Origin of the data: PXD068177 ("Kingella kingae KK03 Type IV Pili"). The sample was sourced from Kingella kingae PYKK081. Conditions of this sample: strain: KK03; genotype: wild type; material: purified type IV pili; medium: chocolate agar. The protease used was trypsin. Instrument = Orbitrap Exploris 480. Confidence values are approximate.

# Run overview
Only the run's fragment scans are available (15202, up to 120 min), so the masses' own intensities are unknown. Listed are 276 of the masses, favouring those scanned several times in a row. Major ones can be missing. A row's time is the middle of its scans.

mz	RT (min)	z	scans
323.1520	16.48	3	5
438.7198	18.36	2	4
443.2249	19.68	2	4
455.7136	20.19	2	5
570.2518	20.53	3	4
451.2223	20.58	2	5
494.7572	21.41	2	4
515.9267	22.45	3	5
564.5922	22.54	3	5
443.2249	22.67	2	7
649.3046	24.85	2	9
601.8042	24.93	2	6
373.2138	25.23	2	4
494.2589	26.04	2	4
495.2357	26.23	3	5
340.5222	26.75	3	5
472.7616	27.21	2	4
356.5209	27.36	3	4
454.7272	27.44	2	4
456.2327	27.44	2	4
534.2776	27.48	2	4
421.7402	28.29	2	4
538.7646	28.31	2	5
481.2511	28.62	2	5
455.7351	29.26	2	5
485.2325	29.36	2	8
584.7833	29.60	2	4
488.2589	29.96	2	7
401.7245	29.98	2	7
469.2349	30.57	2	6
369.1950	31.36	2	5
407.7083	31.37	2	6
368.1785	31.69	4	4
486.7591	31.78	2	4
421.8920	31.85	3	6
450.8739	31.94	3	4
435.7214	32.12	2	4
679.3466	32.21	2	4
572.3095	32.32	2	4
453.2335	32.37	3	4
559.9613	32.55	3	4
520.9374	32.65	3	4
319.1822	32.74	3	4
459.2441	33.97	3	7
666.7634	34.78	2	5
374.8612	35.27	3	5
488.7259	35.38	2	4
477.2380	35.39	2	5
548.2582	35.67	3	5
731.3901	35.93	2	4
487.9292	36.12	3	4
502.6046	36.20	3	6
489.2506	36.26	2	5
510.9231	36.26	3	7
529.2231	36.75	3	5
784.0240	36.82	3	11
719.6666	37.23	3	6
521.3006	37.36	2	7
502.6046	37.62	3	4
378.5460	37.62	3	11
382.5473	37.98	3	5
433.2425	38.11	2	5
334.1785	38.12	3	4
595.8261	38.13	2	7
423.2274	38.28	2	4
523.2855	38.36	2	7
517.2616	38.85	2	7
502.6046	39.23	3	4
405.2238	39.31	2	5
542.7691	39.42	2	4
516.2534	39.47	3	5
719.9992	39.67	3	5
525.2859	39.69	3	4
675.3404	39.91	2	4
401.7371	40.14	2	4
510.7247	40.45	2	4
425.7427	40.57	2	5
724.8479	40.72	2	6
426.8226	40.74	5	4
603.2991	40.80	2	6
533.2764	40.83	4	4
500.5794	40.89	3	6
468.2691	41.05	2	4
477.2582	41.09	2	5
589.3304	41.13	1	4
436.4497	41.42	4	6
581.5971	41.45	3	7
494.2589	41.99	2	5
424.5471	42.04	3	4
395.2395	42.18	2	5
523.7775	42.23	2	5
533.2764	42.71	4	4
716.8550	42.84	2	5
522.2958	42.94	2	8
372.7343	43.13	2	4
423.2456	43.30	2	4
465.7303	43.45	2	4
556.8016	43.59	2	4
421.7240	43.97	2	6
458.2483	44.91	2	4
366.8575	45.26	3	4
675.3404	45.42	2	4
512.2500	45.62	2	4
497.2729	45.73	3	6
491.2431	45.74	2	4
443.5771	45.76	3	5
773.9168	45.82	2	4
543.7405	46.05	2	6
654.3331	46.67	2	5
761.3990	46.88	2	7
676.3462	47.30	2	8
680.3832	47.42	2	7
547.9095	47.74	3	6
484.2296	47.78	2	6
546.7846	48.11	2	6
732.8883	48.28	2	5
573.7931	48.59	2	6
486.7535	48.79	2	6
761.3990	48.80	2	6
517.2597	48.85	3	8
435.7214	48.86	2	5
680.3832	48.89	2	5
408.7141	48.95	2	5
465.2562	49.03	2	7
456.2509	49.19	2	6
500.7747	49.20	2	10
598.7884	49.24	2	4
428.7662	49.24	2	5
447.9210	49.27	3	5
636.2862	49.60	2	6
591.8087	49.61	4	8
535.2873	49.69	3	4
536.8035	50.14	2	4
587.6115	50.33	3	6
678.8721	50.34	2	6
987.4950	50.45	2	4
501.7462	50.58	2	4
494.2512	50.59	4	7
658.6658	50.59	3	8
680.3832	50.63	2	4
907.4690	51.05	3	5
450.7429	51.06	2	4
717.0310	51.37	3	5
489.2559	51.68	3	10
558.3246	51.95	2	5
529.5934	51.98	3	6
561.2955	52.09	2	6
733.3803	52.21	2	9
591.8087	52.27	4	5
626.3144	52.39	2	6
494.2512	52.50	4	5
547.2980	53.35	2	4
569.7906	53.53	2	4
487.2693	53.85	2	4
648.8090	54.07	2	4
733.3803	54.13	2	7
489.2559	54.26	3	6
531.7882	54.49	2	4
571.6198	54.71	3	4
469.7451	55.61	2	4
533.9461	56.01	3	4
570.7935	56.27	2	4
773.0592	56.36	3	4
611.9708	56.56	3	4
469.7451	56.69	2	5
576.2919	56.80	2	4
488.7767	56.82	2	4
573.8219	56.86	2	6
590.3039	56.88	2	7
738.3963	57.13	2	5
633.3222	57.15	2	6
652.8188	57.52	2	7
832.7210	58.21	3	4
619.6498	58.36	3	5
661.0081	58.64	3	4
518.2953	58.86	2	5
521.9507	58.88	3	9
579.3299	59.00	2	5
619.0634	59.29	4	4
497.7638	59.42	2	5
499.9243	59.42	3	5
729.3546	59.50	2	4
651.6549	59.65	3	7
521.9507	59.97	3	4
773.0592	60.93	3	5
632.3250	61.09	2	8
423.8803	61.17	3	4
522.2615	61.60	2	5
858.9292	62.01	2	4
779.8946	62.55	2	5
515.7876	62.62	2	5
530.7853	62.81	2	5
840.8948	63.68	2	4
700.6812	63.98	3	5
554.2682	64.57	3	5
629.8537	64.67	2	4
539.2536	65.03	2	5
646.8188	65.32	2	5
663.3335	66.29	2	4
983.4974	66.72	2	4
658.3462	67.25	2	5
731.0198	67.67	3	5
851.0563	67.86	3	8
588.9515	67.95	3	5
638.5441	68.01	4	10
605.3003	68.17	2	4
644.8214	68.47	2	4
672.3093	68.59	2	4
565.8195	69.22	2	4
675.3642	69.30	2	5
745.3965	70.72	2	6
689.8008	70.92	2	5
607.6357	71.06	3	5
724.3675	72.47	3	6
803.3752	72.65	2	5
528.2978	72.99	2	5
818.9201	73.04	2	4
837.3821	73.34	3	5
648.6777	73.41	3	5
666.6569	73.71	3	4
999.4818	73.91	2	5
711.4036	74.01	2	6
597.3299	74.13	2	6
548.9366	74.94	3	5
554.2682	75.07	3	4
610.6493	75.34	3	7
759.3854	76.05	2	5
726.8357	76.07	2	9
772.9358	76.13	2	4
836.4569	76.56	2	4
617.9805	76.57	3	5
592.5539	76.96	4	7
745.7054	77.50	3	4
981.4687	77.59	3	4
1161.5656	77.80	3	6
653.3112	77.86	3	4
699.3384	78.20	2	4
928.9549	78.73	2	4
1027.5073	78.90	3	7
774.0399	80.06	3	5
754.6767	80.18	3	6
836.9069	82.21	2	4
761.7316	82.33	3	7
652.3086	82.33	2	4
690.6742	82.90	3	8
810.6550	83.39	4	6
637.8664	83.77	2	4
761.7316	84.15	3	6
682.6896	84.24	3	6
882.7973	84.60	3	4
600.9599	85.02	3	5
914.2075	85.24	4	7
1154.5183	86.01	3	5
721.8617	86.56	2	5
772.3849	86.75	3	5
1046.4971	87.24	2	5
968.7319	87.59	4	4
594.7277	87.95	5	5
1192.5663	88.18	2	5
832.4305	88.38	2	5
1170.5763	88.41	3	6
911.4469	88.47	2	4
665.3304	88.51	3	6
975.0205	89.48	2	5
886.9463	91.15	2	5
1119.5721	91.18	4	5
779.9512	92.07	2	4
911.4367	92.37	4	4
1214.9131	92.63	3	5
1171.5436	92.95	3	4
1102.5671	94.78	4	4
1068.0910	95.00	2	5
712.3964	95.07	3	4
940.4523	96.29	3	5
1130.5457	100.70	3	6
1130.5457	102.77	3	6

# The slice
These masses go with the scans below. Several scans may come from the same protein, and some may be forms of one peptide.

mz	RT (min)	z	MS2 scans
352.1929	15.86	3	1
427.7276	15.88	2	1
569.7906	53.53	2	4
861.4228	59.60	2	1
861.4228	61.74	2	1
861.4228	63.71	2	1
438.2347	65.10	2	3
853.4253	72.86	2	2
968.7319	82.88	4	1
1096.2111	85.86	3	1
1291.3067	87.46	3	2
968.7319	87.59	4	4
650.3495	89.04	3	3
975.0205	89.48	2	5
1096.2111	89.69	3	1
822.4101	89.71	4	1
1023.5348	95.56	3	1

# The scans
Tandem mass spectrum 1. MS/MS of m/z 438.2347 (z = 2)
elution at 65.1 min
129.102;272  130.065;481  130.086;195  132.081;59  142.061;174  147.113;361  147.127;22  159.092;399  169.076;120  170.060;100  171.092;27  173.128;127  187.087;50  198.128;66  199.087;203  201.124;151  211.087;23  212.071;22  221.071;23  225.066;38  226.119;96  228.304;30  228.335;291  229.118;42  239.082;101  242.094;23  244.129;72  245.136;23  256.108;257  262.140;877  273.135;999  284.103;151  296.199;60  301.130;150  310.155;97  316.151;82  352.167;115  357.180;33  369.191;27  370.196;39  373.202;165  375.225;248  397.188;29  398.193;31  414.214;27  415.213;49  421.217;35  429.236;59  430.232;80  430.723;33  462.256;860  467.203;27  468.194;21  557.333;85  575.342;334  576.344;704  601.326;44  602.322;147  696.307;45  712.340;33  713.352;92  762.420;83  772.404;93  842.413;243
Rank 1: NWLSIDK (98%)
Protein: PilC2 (pilC2, B6SE68)
Annotation:
| m/z | ion |
|---|---|
| 129.102 | y1-H2O+ |
| 130.086 | y1-NH3+ |
| 147.113 | y1+ |
| 159.092 | Imm-W |
| 173.128 | int LS-CO |
| 201.124 | int LS |
| 229.118 | int ID |
| 244.129 | y2-H2O+ |
| 262.140 | y2+ |
| 273.135 | a2+ |
| 284.103 | b2-NH3+ |
| 301.130 | b2+ |
| 316.151 | int SID |
| 375.225 | y3+ |
| 397.188 | b3-NH3+ |
| 414.214 | b3+ |
| 429.236 | int LSID |
| 462.256 | y4+ |
| 557.333 | y5-H2O+ |
| 575.342 | y5+ |

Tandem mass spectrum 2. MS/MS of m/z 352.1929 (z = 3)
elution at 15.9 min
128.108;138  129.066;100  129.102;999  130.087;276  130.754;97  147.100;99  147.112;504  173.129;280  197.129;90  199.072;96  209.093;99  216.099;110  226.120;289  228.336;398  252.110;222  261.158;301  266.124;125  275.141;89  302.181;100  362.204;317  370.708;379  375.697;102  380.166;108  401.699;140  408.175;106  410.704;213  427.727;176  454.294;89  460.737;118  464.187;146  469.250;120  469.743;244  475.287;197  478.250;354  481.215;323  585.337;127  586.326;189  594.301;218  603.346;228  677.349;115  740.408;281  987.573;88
Rank 1: VTNHQITNK (99%)
Protein: PilC2 (pilC2, B6SE68)
Annotation:
| m/z | ion |
|---|---|
| 129.102 | y1-H2O+ |
| 130.087 | y1-NH3+ |
| 147.112 | y1+ |
| 173.129 | a2+ |
| 216.099 | int TN |
| 252.110 | int NH |
| 261.158 | y2+ |
| 266.124 | int HQ |
| 302.181 | y5++ |
| 362.204 | y3+ |
| 370.708 | y6++ |
| 380.166 | int NHQ |
| 427.727 | y7++ |
| 469.250 | y8-H2O++ |
| 469.743 | y8-NH3++ |
| 475.287 | y4+ |
| 478.250 | y8++ |
| 481.215 | int TNHQ |
| 585.337 | y5-H2O+ |
| 586.326 | y5-NH3+ |
| 603.346 | y5+ |
| 740.408 | y6+ |

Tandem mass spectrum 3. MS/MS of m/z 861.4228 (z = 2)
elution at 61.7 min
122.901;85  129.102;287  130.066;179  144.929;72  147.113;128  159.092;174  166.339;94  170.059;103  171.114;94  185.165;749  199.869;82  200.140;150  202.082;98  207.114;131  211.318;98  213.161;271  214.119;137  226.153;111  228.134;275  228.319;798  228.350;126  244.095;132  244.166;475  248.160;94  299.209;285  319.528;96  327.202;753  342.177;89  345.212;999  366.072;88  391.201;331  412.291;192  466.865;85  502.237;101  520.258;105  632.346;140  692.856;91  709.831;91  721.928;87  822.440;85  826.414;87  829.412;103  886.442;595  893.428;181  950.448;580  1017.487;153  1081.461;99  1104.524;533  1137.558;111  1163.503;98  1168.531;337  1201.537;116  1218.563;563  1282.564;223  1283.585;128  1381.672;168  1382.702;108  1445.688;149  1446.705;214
Rank 1: IVGGINSMGNM(ox)IQM(ox)PK (99%)
Protein: PilC2 (pilC2, B6SE68)
Annotation:
| m/z | ion |
|---|---|
| 129.102 | y1-H2O+ |
| 147.113 | y1+ |
| 185.165 | a2+ |
| 213.161 | b2+ |
| 214.119 | int VGG |
| 228.134 | int GGI |
| 244.166 | y2+ |
| 299.209 | a4+ |
| 327.202 | b4+ |
| 342.177 | int GGIN |
| 391.201 | y3+ |
| 502.237 | y4-NH3+ |
| 632.346 | y5+ |
| 893.428 | y7+ |
| 950.448 | y8+ |
| 1017.487 | y9-CH4SO+ |
| 1104.524 | y10-CH4SO+ |
| 1168.531 | y10+ |
| 1218.563 | y11-CH4SO+ |
| 1282.564 | y11+ |
| 1445.688 | y14-CH4SO+ |

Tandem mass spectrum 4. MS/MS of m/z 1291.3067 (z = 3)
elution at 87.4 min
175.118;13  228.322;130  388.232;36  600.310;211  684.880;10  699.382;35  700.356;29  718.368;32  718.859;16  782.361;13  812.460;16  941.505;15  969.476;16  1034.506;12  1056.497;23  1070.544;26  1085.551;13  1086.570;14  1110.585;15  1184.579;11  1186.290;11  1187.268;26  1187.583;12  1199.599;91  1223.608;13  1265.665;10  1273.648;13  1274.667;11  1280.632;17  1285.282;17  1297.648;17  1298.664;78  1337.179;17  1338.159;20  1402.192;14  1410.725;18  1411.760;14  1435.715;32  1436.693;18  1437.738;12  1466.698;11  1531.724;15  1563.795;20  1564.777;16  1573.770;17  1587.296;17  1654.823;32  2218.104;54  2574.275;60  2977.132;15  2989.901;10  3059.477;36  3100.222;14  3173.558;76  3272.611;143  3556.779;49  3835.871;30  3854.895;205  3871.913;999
Rank 1: ISDNRNPTASGALIEDGENLLQQHVEEEIVPDNVR (99%)
Protein: PilC2 (pilC2, B6SE68)
Annotation:
| m/z | ion |
|---|---|
| 175.118 | y1+ |
| 388.232 | y3+ |
| 600.310 | y5+ |
| 699.382 | y6+ |
| 718.368 | y12++ |
| 812.460 | y7+ |
| 941.505 | y8+ |
| 969.476 | b9+ |
| 1034.506 | b20++ |
| 1056.497 | b10+ |
| 1070.544 | y9+ |
| 1184.579 | b12+ |
| 1199.599 | y10+ |
| 1280.632 | b13-NH3+ |
| 1285.282 | prec-H2O+++ |
| 1297.648 | b13+ |
| 1298.664 | y11+ |
| 1337.179 | b25++ |
| 1410.725 | b14+ |
| 1435.715 | y12+ |
| 1563.795 | y13+ |
| 1587.296 | b29++ |
| 1654.823 | b16+ |
| 2218.104 | y19+ |
| 2574.275 | b24+ |
| 3173.558 | b29+ |
| 3272.611 | b30+ |
| 3556.779 | y32+ |
| 3871.913 | prec+ |

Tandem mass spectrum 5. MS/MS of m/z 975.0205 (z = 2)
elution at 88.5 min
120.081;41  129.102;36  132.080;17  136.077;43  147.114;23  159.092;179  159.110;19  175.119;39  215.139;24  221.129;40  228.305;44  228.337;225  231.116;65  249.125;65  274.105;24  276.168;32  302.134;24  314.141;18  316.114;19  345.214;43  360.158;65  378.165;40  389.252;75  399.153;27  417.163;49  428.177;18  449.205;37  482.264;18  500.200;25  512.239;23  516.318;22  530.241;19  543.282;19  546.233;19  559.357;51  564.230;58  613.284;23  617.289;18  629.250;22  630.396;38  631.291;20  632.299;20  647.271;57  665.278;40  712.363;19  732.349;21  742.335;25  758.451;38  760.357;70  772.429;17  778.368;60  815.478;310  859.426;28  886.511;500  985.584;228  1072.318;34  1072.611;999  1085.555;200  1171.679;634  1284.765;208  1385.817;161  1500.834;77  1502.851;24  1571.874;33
Rank 1: FTEADTLVSVAGQAGILTR (99%)
Protein: PilC2 (pilC2, B6SE68)
Annotation:
| m/z | ion |
|---|---|
| 120.081 | Imm-F |
| 175.119 | y1+ |
| 215.139 | int TL |
| 221.129 | a2+ |
| 231.116 | b2-H2O+ |
| 249.125 | b2+ |
| 276.168 | y2+ |
| 302.134 | int TEA |
| 316.114 | int EAD |
| 360.158 | b3-H2O+ |
| 378.165 | b3+ |
| 389.252 | y3+ |
| 417.163 | int TEAD |
| 449.205 | b4+ |
| 559.357 | y5+ |
| 564.230 | b5+ |
| 630.396 | y6+ |
| 647.271 | b6-H2O+ |
| 665.278 | b6+ |
| 758.451 | y7+ |
| 760.357 | b7-H2O+ |
| 778.368 | b7+ |
| 815.478 | y8+ |
| 859.426 | b8-H2O+ |
| 886.511 | y9+ |
| 985.584 | y10+ |
| 1072.611 | y11+ |
| 1171.679 | y12+ |
| 1284.765 | y13+ |
| 1385.817 | y14+ |
| 1500.834 | y15+ |
| 1571.874 | y16+ |

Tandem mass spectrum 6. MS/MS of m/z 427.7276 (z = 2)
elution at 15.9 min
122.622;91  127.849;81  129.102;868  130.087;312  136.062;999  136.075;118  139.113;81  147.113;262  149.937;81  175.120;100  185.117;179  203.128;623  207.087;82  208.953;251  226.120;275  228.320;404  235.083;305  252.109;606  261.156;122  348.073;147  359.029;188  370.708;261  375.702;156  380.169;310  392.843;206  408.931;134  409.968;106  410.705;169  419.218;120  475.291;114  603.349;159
Relative to scan 2, this peptide measures about 200.12 Da lighter. Recurring here: that scan's y1+, y2+, y4+, y5+ and y6++.
Rank 1: NHQITNK (99%)
Protein: PilC2 (pilC2, B6SE68)
Annotation:
| m/z | ion |
|---|---|
| 129.102 | y1-H2O+ |
| 130.087 | y1-NH3+ |
| 147.113 | y1+ |
| 235.083 | b2-NH3+ |
| 252.109 | b2+ |
| 261.156 | y2+ |
| 370.708 | y6++ |
| 380.169 | b3+ |
| 419.218 | prec-NH3++ |
| 475.291 | y4+ |
| 603.349 | y5+ |

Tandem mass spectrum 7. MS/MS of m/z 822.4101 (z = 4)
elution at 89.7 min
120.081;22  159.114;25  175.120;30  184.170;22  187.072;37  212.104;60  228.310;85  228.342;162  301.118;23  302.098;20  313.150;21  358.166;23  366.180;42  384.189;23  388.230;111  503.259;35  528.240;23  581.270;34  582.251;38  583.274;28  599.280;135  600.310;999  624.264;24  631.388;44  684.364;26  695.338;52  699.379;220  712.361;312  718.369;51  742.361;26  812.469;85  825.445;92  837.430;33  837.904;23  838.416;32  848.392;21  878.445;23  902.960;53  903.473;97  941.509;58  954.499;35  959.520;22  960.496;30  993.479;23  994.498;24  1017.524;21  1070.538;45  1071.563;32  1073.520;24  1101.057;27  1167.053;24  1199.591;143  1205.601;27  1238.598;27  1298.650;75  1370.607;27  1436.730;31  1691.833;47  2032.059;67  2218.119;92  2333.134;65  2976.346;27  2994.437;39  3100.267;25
Against scan 4, the neutral mass is about 585.29 Da lighter. Recurring here: scan 4's y6+, y7+, y8+, y9+, y10+, y11+, y12++ and y19+. Moved by the same mass: that scan's b9+ to 384.189 (b4+ here), b12+ to 599.280 (b7+ here), b13+ to 712.361 (b8+ here), b14+ to 825.445 (b9+ here).
Rank 1: NPTASGALIEDGENLLQQHVEEEIVPDNVR (99%)
Protein: PilC2 (pilC2, B6SE68)
Annotation:
| m/z | ion |
|---|---|
| 175.120 | y1+ |
| 187.072 | int GE |
| 212.104 | b2+ |
| 302.098 | int EDG |
| 313.150 | b3+ |
| 366.180 | b4-H2O+ |
| 384.189 | b4+ |
| 388.230 | y3+ |
| 503.259 | y4+ |
| 528.240 | b6+ |
| 581.270 | b7-H2O+ |
| 582.251 | b7-NH3+ |
| 583.274 | y5-NH3+ |
| 599.280 | b7+ |
| 600.310 | y5+ |
| 684.364 | a8+ |
| 695.338 | b8-NH3+ |
| 699.379 | y6+ |
| 712.361 | b8+ |
| 718.369 | y12++ |
| 812.469 | y7+ |
| 825.445 | b9+ |
| 837.430 | y14-H2O++ |
| 837.904 | y14-NH3++ |
| 902.960 | y15++ |
| 941.509 | y8+ |
| 954.499 | b10+ |
| 959.520 | y16++ |
| 1070.538 | y9+ |
| 1101.057 | y19-NH3++ |
| 1167.053 | y20++ |
| 1199.591 | y10+ |
| 1298.650 | y11+ |
| 1691.833 | y14+ |
| 2032.059 | y17+ |
| 2218.119 | y19+ |
| 2333.134 | y20+ |

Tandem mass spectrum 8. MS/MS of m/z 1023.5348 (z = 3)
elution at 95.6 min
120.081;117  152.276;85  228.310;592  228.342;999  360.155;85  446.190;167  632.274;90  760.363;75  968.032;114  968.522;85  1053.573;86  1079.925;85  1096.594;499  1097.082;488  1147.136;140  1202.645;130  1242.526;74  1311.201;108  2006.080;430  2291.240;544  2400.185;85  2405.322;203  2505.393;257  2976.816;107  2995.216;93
Relative to scan 5, the neutral mass is about 1119.56 Da heavier. Moved by the same mass: that scan's y9+ to 2006.080 (y19+ here), y12+ to 2291.240 (y22+ here), y14+ to 2505.393 (y24+ here).
Rank 1: FTEADTLVSVAGQAGILTRLTEVSTEFGR (60%)
Protein: PilC2 (pilC2, B6SE68), if the peptide is right
Annotation:
| m/z | ion |
|---|---|
| 120.081 | Imm-F |
| 360.155 | b3-H2O+ |
| 760.363 | b7-H2O+ |
| 968.032 | y18++ |
| 1096.594 | y21++ |
| 1202.645 | y23++ |
| 2006.080 | y19+ |
| 2291.240 | y22+ |
| 2505.393 | y24+ |

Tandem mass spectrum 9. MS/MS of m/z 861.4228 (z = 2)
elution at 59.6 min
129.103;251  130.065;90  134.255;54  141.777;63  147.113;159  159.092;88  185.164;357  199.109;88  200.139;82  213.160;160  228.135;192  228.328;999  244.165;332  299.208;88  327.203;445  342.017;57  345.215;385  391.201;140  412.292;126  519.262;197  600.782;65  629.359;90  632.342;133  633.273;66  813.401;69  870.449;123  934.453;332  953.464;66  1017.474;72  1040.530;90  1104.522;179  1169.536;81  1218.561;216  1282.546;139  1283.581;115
Same precursor as scan 3, but 2 min earlier. A modification may sit on another residue here, which would move the fragments between the two sites. Shared peaks include that scan's b2+, b4+, y1+, y2+, y3+, y5+ and y11+.
Rank 1: IVGGINSM(ox)GNMIQM(ox)PK (98%)
Protein: PilC2 (pilC2, B6SE68)
Annotation:
| m/z | ion |
|---|---|
| 129.103 | y1-H2O+ |
| 147.113 | y1+ |
| 185.164 | a2+ |
| 213.160 | b2+ |
| 228.135 | int GGI |
| 244.165 | y2+ |
| 299.208 | a4+ |
| 327.203 | b4+ |
| 391.201 | y3+ |
| 519.262 | y4+ |
| 632.342 | y5+ |
| 633.273 | y11-NH3++ |
| 870.449 | y8-CH4SO+ |
| 934.453 | y8+ |
| 1104.522 | y10-CH4SO+ |
| 1218.561 | y11-CH4SO+ |
| 1282.546 | y11+ |

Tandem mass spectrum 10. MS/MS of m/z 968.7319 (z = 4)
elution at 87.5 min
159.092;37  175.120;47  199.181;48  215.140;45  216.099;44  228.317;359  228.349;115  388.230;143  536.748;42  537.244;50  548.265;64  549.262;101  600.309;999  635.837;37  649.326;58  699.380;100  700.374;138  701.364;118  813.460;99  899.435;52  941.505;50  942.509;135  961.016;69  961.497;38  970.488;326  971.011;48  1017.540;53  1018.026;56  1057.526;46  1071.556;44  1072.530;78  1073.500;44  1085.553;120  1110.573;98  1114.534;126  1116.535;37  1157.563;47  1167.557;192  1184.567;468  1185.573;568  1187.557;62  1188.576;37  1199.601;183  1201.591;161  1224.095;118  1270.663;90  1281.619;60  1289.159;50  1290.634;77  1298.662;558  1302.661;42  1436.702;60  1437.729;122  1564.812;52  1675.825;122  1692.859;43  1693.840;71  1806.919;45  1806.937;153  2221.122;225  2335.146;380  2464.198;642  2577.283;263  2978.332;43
Same neutral mass as scan 4, at another charge and at about the same time. Recurring here: that scan's b12+, y1+, y3+, y5+, y6+, y8+, y10+ and y11+.
Rank 1: ISDNRNPTASGALIEDGENLLQQHVEEEIVPDNVR (90%)
Protein: PilC2 (pilC2, B6SE68)
Annotation:
| m/z | ion |
|---|---|
| 175.120 | y1+ |
| 216.099 | int ASG |
| 388.230 | y3+ |
| 548.265 | b11-H2O++ |
| 600.309 | y5+ |
| 649.326 | b13++ |
| 699.380 | y6+ |
| 941.505 | y8+ |
| 1072.530 | y18-NH3++ |
| 1167.557 | b12-NH3+ |
| 1184.567 | b12+ |
| 1185.573 | b12+ iso1 |
| 1199.601 | y10+ |
| 1281.619 | y11-NH3+ |
| 1298.662 | y11+ |
| 1693.840 | b17-H2O+ |

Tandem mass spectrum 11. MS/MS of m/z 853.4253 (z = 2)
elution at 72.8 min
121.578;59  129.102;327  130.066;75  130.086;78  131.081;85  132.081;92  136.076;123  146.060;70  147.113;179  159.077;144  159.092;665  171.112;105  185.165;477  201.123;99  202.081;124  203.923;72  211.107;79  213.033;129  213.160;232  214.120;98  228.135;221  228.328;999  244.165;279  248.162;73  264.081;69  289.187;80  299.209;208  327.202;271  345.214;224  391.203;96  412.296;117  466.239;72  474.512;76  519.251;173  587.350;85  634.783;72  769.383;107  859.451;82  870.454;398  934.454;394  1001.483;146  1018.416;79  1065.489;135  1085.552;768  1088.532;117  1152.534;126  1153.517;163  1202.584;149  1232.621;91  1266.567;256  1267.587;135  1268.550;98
Relative to scan 3, this peptide measures about 16.00 Da lighter. Recurring here: that scan's b2+, b4+, y1+, y2+ and y3+. Moved by the same mass: scan 3's y8+ to 934.454, y10+ to 1152.534, y11+ to 1266.567.
Rank 1: IVGGINSMGNMIQM(ox)PK (98%)
Protein: PilC2 (pilC2, B6SE68)
Annotation:
| m/z | ion |
|---|---|
| 129.102 | y1-H2O+ |
| 130.086 | y1-NH3+ |
| 147.113 | y1+ |
| 185.165 | a2+ |
| 213.160 | b2+ |
| 214.120 | int VGG |
| 228.135 | int GGI |
| 244.165 | y2+ |
| 299.209 | a4+ |
| 327.202 | b4+ |
| 391.203 | y3+ |
| 519.251 | y4+ |
| 870.454 | y8-CH4SO+ |
| 934.454 | y8+ |
| 1065.489 | y9+ |
| 1088.532 | y10-CH4SO+ |
| 1152.534 | y10+ |
| 1266.567 | y11+ |

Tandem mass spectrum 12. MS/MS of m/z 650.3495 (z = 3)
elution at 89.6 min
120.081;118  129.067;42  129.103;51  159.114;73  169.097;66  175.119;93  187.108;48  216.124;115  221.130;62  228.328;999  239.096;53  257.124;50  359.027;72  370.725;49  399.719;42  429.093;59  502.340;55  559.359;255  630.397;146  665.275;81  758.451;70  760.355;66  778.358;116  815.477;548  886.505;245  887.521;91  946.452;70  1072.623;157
Same neutral mass as scan 5, at another charge. The peaks in common include scan 5's b7+, y1+, y5+, y6+, y7+, y8+, y9+ and y11+.
Rank 1: FTEADTLVSVAGQAGILTR (99%)
Protein: PilC2 (pilC2, B6SE68)
Annotation:
| m/z | ion |
|---|---|
| 120.081 | Imm-F |
| 129.067 | int AG |
| 159.114 | int VS-CO |
| 169.097 | int VS-H2O |
| 175.119 | y1+ |
| 187.108 | int VS |
| 221.130 | a2+ |
| 257.124 | int AGQ |
| 370.725 | y7-H2O++ |
| 502.340 | y4+ |
| 559.359 | y5+ |
| 630.397 | y6+ |
| 665.275 | b6+ |
| 758.451 | y7+ |
| 760.355 | b7-H2O+ |
| 778.358 | b7+ |
| 815.477 | y8+ |
| 886.505 | y9+ |
| 946.452 | b9-H2O+ |
| 1072.623 | y11+ |

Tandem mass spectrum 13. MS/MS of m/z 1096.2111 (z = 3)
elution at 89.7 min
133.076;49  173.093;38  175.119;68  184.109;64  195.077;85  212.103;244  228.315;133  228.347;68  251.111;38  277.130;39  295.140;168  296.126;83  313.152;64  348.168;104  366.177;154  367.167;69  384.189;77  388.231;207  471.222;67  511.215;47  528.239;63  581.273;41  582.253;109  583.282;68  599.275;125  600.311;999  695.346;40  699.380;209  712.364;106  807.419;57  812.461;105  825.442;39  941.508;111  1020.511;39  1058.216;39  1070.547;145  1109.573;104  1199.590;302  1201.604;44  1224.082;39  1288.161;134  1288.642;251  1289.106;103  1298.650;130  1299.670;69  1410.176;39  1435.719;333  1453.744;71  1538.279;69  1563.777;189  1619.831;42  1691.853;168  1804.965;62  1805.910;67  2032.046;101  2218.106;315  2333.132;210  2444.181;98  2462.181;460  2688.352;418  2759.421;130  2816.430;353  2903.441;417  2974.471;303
The same neutral mass as scan 7, in a different charge state and at about the same time. Shared peaks include scan 7's y8+, y9+, y10+, y11+, y14+, y17+, y19+ and y20+.
Rank 1: NPTASGALIEDGENLLQQHVEEEIVPDNVR (99%)
Protein: PilC2 (pilC2, B6SE68)
Annotation:
| m/z | ion |
|---|---|
| 173.093 | int TA |
| 175.119 | y1+ |
| 184.109 | a2+ |
| 195.077 | b2-NH3+ |
| 212.103 | b2+ |
| 295.140 | b3-H2O+ |
| 296.126 | b3-NH3+ |
| 313.152 | b3+ |
| 366.177 | b4-H2O+ |
| 384.189 | b4+ |
| 388.231 | y3+ |
| 471.222 | b5+ |
| 511.215 | b6-NH3+ |
| 528.239 | b6+ |
| 581.273 | b7-H2O+ |
| 582.253 | b7-NH3+ |
| 583.282 | y5-NH3+ |
| 599.275 | b7+ |
| 600.311 | y5+ |
| 699.380 | y6+ |
| 712.364 | b8+ |
| 812.461 | y7+ |
| 825.442 | b9+ |
| 941.508 | y8+ |
| 1070.547 | y9+ |
| 1109.573 | y19++ |
| 1199.590 | y10+ |
| 1298.650 | y11+ |
| 1435.719 | y12+ |
| 1538.279 | y28++ |
| 1563.777 | y13+ |
| 1691.853 | y14+ |
| 2032.046 | y17+ |
| 2218.106 | y19+ |
| 2333.132 | y20+ |
| 2444.181 | y21-H2O+ |
| 2462.181 | y21+ |
| 2688.352 | y23+ |
| 2816.430 | y25+ |
| 2903.441 | y26+ |
| 2974.471 | y27+ |

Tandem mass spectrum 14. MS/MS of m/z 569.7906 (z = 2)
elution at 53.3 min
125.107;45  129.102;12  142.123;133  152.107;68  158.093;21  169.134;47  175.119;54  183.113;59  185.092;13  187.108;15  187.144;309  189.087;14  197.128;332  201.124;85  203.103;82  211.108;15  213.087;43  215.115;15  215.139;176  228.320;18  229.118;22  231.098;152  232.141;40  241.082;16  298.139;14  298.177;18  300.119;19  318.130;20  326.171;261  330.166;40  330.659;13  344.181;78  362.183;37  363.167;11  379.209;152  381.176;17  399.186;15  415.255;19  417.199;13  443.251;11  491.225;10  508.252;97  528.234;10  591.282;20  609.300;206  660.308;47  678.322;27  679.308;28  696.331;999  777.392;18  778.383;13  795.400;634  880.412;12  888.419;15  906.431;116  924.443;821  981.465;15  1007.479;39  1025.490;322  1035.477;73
Rank 1: LTEVSTEFGR (99%)
Protein: PilC2 (pilC2, B6SE68)
Annotation:
| m/z | ion |
|---|---|
| 158.093 | y1-NH3+ |
| 175.119 | y1+ |
| 187.108 | int VS |
| 187.144 | a2+ |
| 189.087 | int ST |
| 197.128 | b2-H2O+ |
| 201.124 | int EV-CO |
| 203.103 | int TE-CO |
| 211.108 | int EV-H2O |
| 213.087 | int TE-H2O |
| 215.115 | y2-NH3+ |
| 215.139 | b2+ |
| 229.118 | int EV |
| 231.098 | int TE |
| 232.141 | y2+ |
| 300.119 | int STE-H2O |
| 318.130 | int STE |
| 326.171 | b3-H2O+ |
| 330.166 | int TEV |
| 344.181 | b3+ |
| 362.183 | y3-NH3+ |
| 379.209 | y3+ |
| 415.255 | a4+ |
| 417.199 | int TEVS |
| 443.251 | b4+ |
| 491.225 | y4-NH3+ |
| 508.252 | y4+ |
| 609.300 | y5+ |
| 678.322 | y6-H2O+ |
| 679.308 | y6-NH3+ |
| 696.331 | y6+ |
| 777.392 | y7-H2O+ |
| 795.400 | y7+ |
| 906.431 | y8-H2O+ |
| 924.443 | y8+ |
| 1007.479 | y9-H2O+ |
| 1025.490 | y9+ |

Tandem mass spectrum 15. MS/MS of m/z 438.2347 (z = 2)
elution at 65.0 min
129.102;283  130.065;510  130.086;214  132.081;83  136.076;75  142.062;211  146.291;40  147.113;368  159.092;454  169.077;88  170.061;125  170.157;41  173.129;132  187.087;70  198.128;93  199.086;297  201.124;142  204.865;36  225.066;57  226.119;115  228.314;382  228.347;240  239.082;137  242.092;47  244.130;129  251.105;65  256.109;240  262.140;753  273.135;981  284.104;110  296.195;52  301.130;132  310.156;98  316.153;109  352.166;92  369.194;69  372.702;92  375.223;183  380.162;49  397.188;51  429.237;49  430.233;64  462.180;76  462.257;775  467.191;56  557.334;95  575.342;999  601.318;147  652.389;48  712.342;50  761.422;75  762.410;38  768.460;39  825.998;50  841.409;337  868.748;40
Same precursor as scan 1 and at about the same time. The peaks in common include that scan's b2+, y1+, y2+, y3+, y4+ and y5+.
Rank 1: NWLSIDK (99%)
Protein: PilC2 (pilC2, B6SE68)
Annotation:
| m/z | ion |
|---|---|
| 129.102 | y1-H2O+ |
| 130.086 | y1-NH3+ |
| 147.113 | y1+ |
| 159.092 | Imm-W |
| 173.129 | int LS-CO |
| 201.124 | int LS |
| 244.130 | y2-H2O+ |
| 262.140 | y2+ |
| 273.135 | a2+ |
| 284.104 | b2-NH3+ |
| 301.130 | b2+ |
| 316.153 | int SID |
| 372.702 | y6-NH3++ |
| 375.223 | y3+ |
| 397.188 | b3-NH3+ |
| 429.237 | int LSID |
| 462.257 | y4+ |
| 557.334 | y5-H2O+ |
| 575.342 | y5+ |
| 761.422 | y6+ |

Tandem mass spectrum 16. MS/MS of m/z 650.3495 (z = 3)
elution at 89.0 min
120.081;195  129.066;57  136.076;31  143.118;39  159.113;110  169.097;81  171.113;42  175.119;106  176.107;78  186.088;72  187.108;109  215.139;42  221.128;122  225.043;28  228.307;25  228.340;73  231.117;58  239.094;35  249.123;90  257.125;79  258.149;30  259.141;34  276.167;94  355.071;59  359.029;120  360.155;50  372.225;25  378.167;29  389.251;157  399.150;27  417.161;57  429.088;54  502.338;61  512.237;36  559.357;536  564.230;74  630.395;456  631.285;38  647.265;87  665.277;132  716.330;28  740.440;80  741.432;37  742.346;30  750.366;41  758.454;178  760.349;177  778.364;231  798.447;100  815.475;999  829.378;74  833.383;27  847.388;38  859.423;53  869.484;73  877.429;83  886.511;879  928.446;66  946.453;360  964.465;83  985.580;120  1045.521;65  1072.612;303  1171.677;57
Same precursor as scan 12. Shared peaks include that scan's y1+, y4+, y5+, y6+, y7+, y8+, y9+ and y11+.
Rank 1: FTEADTLVSVAGQAGILTR (99%)
Protein: PilC2 (pilC2, B6SE68)
Annotation:
| m/z | ion |
|---|---|
| 120.081 | Imm-F |
| 129.066 | int AG |
| 143.118 | int VA-CO |
| 159.113 | int VS-CO |
| 169.097 | int VS-H2O |
| 171.113 | int VA |
| 175.119 | y1+ |
| 186.088 | int GQ |
| 187.108 | int VS |
| 215.139 | int TL |
| 221.128 | a2+ |
| 249.123 | b2+ |
| 257.125 | int AGQ |
| 259.141 | y2-NH3+ |
| 276.167 | y2+ |
| 360.155 | b3-H2O+ |
| 372.225 | y3-NH3+ |
| 378.167 | b3+ |
| 389.251 | y3+ |
| 417.161 | int TEAD |
| 502.338 | y4+ |
| 559.357 | y5+ |
| 564.230 | b5+ |
| 630.395 | y6+ |
| 647.265 | b6-H2O+ |
| 665.277 | b6+ |
| 740.440 | y7-H2O+ |
| 741.432 | y7-NH3+ |
| 750.366 | a7+ |
| 758.454 | y7+ |
| 760.349 | b7-H2O+ |
| 778.364 | b7+ |
| 798.447 | y8-NH3+ |
| 815.475 | y8+ |
| 859.423 | b8-H2O+ |
| 869.484 | y9-NH3+ |
| 877.429 | b8+ |
| 886.511 | y9+ |
| 946.453 | b9-H2O+ |
| 964.465 | b9+ |
| 985.580 | y10+ |
| 1045.521 | b10-H2O+ |
| 1072.612 | y11+ |
| 1171.677 | y12+ |

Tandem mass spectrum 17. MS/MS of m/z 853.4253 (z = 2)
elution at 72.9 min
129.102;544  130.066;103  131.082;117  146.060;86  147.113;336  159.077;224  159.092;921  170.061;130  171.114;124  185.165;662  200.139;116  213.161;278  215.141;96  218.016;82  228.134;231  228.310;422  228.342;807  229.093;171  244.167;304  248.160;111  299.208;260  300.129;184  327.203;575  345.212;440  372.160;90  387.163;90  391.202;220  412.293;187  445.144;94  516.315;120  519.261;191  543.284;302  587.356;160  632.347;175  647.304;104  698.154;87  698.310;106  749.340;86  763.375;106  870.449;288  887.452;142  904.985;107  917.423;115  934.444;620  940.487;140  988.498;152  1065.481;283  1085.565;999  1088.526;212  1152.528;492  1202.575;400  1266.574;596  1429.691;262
Same precursor as scan 11 and at about the same time. The peaks in common include scan 11's y1+, y2+, y3+, y4+, y8+, y9+, y10+ and y11+.
Rank 1: IVGGINSMGNMIQM(ox)PK (99%)
Protein: PilC2 (pilC2, B6SE68)
Annotation:
| m/z | ion |
|---|---|
| 129.102 | y1-H2O+ |
| 147.113 | y1+ |
| 185.165 | a2+ |
| 213.161 | b2+ |
| 228.134 | int GGI |
| 244.167 | y2+ |
| 299.208 | a4+ |
| 327.203 | b4+ |
| 391.202 | y3+ |
| 519.261 | y4+ |
| 632.347 | y5+ |
| 870.449 | y8-CH4SO+ |
| 917.423 | y8-NH3+ |
| 934.444 | y8+ |
| 1065.481 | y9+ |
| 1088.526 | y10-CH4SO+ |
| 1152.528 | y10+ |
| 1202.575 | y11-CH4SO+ |
| 1266.574 | y11+ |
| 1429.691 | y14-CH4SO+ |

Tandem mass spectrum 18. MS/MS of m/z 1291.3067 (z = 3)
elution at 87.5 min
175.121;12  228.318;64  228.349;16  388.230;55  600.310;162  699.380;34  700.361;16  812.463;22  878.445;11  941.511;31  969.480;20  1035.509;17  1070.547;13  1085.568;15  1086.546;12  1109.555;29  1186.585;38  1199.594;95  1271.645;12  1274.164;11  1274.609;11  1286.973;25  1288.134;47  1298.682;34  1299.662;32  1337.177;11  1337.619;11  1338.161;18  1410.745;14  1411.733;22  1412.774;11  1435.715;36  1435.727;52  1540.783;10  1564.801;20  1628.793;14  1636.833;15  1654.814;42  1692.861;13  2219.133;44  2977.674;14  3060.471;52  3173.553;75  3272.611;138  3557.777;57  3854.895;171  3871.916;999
The same precursor as scan 4 and at about the same time. Recurring here: that scan's y5+, y6+, y7+, y8+, y9+, y10+, y11+ and y12+.
Rank 1: ISDNRNPTASGALIEDGENLLQQHVEEEIVPDNVR (90%)
Protein: PilC2 (pilC2, B6SE68)
Annotation:
| m/z | ion |
|---|---|
| 175.121 | y1+ |
| 388.230 | y3+ |
| 600.310 | y5+ |
| 699.380 | y6+ |
| 812.463 | y7+ |
| 941.511 | y8+ |
| 969.480 | b9+ |
| 1070.547 | y9+ |
| 1109.555 | y19++ |
| 1199.594 | y10+ |
| 1288.134 | y22++ |
| 1298.682 | y11+ |
| 1337.177 | b25++ |
| 1410.745 | b14+ |
| 1435.715 | y12+ |
| 1636.833 | b30++ |
| 1654.814 | b16+ |
| 3060.471 | b28+ |
| 3173.553 | b29+ |
| 3272.611 | b30+ |
| 3871.916 | prec+ |

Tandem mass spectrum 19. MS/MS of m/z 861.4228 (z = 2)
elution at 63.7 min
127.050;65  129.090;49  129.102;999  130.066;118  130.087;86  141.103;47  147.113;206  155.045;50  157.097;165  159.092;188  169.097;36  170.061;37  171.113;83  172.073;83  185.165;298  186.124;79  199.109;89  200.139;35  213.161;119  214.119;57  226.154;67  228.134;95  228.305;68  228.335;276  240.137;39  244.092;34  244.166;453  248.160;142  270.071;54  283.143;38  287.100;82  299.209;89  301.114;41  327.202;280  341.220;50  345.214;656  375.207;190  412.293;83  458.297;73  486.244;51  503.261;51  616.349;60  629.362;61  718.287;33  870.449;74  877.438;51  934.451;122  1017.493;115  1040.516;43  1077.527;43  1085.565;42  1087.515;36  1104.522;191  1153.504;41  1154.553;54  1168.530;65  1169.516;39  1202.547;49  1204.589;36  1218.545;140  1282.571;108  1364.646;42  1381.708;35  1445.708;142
The same precursor as scan 3, but 2 min later. A modification may sit on another residue here, which would move the fragments between the two sites. Recurring here: scan 3's b2+, b4+, y1+, y2+, y10+ and y11+.
Rank 1: IVGGINSM(ox)GNM(ox)IQMPK (99%)
Protein: PilC2 (pilC2, B6SE68)
Annotation:
| m/z | ion |
|---|---|
| 129.102 | y1-H2O+ |
| 130.087 | y1-NH3+ |
| 147.113 | y1+ |
| 185.165 | a2+ |
| 213.161 | b2+ |
| 214.119 | int VGG |
| 226.154 | y2-H2O+ |
| 228.134 | int GGI |
| 244.166 | y2+ |
| 299.209 | a4+ |
| 327.202 | b4+ |
| 375.207 | y3+ |
| 486.244 | y4-NH3+ |
| 503.261 | y4+ |
| 616.349 | y5+ |
| 870.449 | y8-CH4SO+ |
| 877.438 | y7+ |
| 934.451 | y8+ |
| 1017.493 | y9-CH4SO+ |
| 1104.522 | y10-CH4SO+ |
| 1168.530 | y10+ |
| 1202.547 | b12-NH3+ |
| 1282.571 | y11+ |

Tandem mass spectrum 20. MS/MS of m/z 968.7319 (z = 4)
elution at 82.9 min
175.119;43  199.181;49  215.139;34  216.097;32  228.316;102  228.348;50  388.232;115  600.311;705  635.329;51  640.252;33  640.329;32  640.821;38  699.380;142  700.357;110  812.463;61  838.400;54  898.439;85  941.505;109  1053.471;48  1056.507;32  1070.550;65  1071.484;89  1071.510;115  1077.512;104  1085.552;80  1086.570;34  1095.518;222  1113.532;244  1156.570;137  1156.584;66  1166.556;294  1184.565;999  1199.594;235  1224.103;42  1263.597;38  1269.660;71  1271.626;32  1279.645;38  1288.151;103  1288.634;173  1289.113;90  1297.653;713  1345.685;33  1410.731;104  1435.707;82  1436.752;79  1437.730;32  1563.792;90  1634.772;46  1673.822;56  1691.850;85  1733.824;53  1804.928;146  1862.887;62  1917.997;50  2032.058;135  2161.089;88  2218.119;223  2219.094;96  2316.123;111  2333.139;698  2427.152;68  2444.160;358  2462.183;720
Same precursor as scan 10, but 5 min earlier. Shared peaks include that scan's b12+, y1+, y3+, y5+, y6+, y8+ and y10+.
Rank 1: ISDNRNPTASGALIEDGENLLQQHVEEEIVPDNVR (99%)
Protein: PilC2 (pilC2, B6SE68)
Annotation:
| m/z | ion |
|---|---|
| 175.119 | y1+ |
| 216.097 | int ASG |
| 388.232 | y3+ |
| 600.311 | y5+ |
| 640.329 | b13-H2O++ |
| 640.821 | b13-NH3++ |
| 699.380 | y6+ |
| 812.463 | y7+ |
| 898.439 | b8+ |
| 941.505 | y8+ |
| 1056.507 | b10+ |
| 1070.550 | y9+ |
| 1095.518 | b11-H2O+ |
| 1113.532 | b11+ |
| 1156.570 | a12+ |
| 1166.556 | b12-H2O+ |
| 1184.565 | b12+ |
| 1199.594 | y10+ |
| 1269.660 | a13+ |
| 1279.645 | b13-H2O+ |
| 1297.653 | b13+ |
| 1410.731 | b14+ |
| 1435.707 | y12+ |
| 1563.792 | y13+ |
| 1673.822 | y14-H2O+ |
| 1691.850 | y14+ |
| 1733.824 | b32-H2O++ |
| 1804.928 | y15+ |
| 1917.997 | y16+ |
| 2032.058 | y17+ |
| 2161.089 | y18+ |
| 2218.119 | y19+ |
| 2316.123 | y20-NH3+ |
| 2333.139 | y20+ |
| 2444.160 | y21-H2O+ |
| 2462.183 | y21+ |

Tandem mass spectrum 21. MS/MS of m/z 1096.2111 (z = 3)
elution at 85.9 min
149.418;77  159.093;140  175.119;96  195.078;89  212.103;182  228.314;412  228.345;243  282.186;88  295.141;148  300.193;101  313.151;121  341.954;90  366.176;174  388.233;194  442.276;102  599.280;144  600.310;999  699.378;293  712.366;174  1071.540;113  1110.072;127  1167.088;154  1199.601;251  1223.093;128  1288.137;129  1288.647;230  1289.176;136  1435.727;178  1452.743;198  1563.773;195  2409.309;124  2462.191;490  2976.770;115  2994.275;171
Same precursor as scan 13, but 4 min earlier. Shared peaks include scan 13's y1+, y3+, y5+, y6+, y10+, y12+, y13+ and y21+.
Rank 1: NPTASGALIEDGENLLQQHVEEEIVPDNVR (90%)
Protein: PilC2 (pilC2, B6SE68)
Annotation:
| m/z | ion |
|---|---|
| 175.119 | y1+ |
| 195.078 | b2-NH3+ |
| 212.103 | b2+ |
| 295.141 | b3-H2O+ |
| 313.151 | b3+ |
| 366.176 | b4-H2O+ |
| 388.233 | y3+ |
| 599.280 | b7+ |
| 600.310 | y5+ |
| 699.378 | y6+ |
| 712.366 | b8+ |
| 1167.088 | y20++ |
| 1199.601 | y10+ |
| 1223.093 | y21-NH3++ |
| 1288.137 | y22++ |
| 1288.647 | y22++ iso1 |
| 1435.727 | y12+ |
| 1563.773 | y13+ |
| 2462.191 | y21+ |

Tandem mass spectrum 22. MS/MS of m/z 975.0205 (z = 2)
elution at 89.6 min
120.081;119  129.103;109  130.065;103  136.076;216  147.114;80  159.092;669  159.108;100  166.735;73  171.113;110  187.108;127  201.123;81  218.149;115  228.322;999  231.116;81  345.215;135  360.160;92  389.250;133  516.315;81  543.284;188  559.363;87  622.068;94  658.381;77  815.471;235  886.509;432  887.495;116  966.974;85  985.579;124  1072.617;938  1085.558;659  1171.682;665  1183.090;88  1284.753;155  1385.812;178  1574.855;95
The same precursor as scan 5. Shared peaks include scan 5's y5+, y8+, y9+, y10+, y11+, y12+, y13+ and y14+.
Rank 1: FTEADTLVSVAGQAGILTR (99%)
Protein: PilC2 (pilC2, B6SE68)
Annotation:
| m/z | ion |
|---|---|
| 120.081 | Imm-F |
| 171.113 | int VA |
| 187.108 | int VS |
| 231.116 | b2-H2O+ |
| 360.160 | b3-H2O+ |
| 389.250 | y3+ |
| 559.363 | y5+ |
| 815.471 | y8+ |
| 886.509 | y9+ |
| 985.579 | y10+ |
| 1072.617 | y11+ |
| 1171.682 | y12+ |
| 1284.753 | y13+ |
| 1385.812 | y14+ |

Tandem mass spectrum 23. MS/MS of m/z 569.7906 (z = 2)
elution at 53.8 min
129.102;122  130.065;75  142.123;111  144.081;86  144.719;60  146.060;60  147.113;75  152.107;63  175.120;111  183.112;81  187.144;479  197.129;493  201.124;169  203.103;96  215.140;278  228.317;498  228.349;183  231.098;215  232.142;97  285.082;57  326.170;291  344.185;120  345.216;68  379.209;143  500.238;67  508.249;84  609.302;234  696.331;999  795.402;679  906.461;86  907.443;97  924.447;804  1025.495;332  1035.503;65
The same precursor as scan 14. The peaks in common include that scan's y2+, y3+, y4+, y5+, y6+, y7+, y8+ and y9+.
Rank 1: LTEVSTEFGR (99%)
Protein: PilC2 (pilC2, B6SE68)
Annotation:
| m/z | ion |
|---|---|
| 175.120 | y1+ |
| 187.144 | a2+ |
| 197.129 | b2-H2O+ |
| 203.103 | int TE-CO |
| 215.140 | b2+ |
| 231.098 | int TE |
| 232.142 | y2+ |
| 326.170 | b3-H2O+ |
| 344.185 | b3+ |
| 379.209 | y3+ |
| 508.249 | y4+ |
| 609.302 | y5+ |
| 696.331 | y6+ |
| 795.402 | y7+ |
| 907.443 | b8+ |
| 924.447 | y8+ |
| 1025.495 | y9+ |

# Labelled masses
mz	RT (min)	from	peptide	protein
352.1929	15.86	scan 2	VTNHQITNK	pilC2
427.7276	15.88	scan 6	NHQITNK	pilC2
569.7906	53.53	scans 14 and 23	LTEVSTEFGR	pilC2
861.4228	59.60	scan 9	IVGGINSM(ox)GNMIQM(ox)PK	pilC2
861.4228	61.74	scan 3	IVGGINSMGNM(ox)IQM(ox)PK	pilC2
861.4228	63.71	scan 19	IVGGINSM(ox)GNM(ox)IQMPK	pilC2
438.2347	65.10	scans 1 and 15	NWLSIDK	pilC2
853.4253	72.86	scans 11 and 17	IVGGINSMGNMIQM(ox)PK	pilC2
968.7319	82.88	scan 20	ISDNRNPTASGALIEDGENLLQQHVEEEIVPDNVR	pilC2
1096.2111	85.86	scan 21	NPTASGALIEDGENLLQQHVEEEIVPDNVR	pilC2
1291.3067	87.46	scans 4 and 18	ISDNRNPTASGALIEDGENLLQQHVEEEIVPDNVR	pilC2
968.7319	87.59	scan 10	ISDNRNPTASGALIEDGENLLQQHVEEEIVPDNVR	pilC2
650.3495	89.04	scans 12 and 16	FTEADTLVSVAGQAGILTR	pilC2
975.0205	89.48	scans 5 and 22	FTEADTLVSVAGQAGILTR	pilC2
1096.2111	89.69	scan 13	NPTASGALIEDGENLLQQHVEEEIVPDNVR	pilC2
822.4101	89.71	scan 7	NPTASGALIEDGENLLQQHVEEEIVPDNVR	pilC2
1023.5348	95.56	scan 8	FTEADTLVSVAGQAGILTRLTEVSTEFGR (uncertain)	pilC2, if the peptide is right

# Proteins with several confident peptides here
- Scans 1, 2, 3, 4, 5, 6, 7, 9, 10, 11, 12, 13, 14, 15, 16, 17, 18, 19, 20, 21, 22 and 23: 8 peptides of PilC2 (pilC2, B6SE68). These scans cover residues 1314-1348, 1355-1363, 1374-1380 and 1440-1484 of its 1502 residues. Scan 8 may belong here too.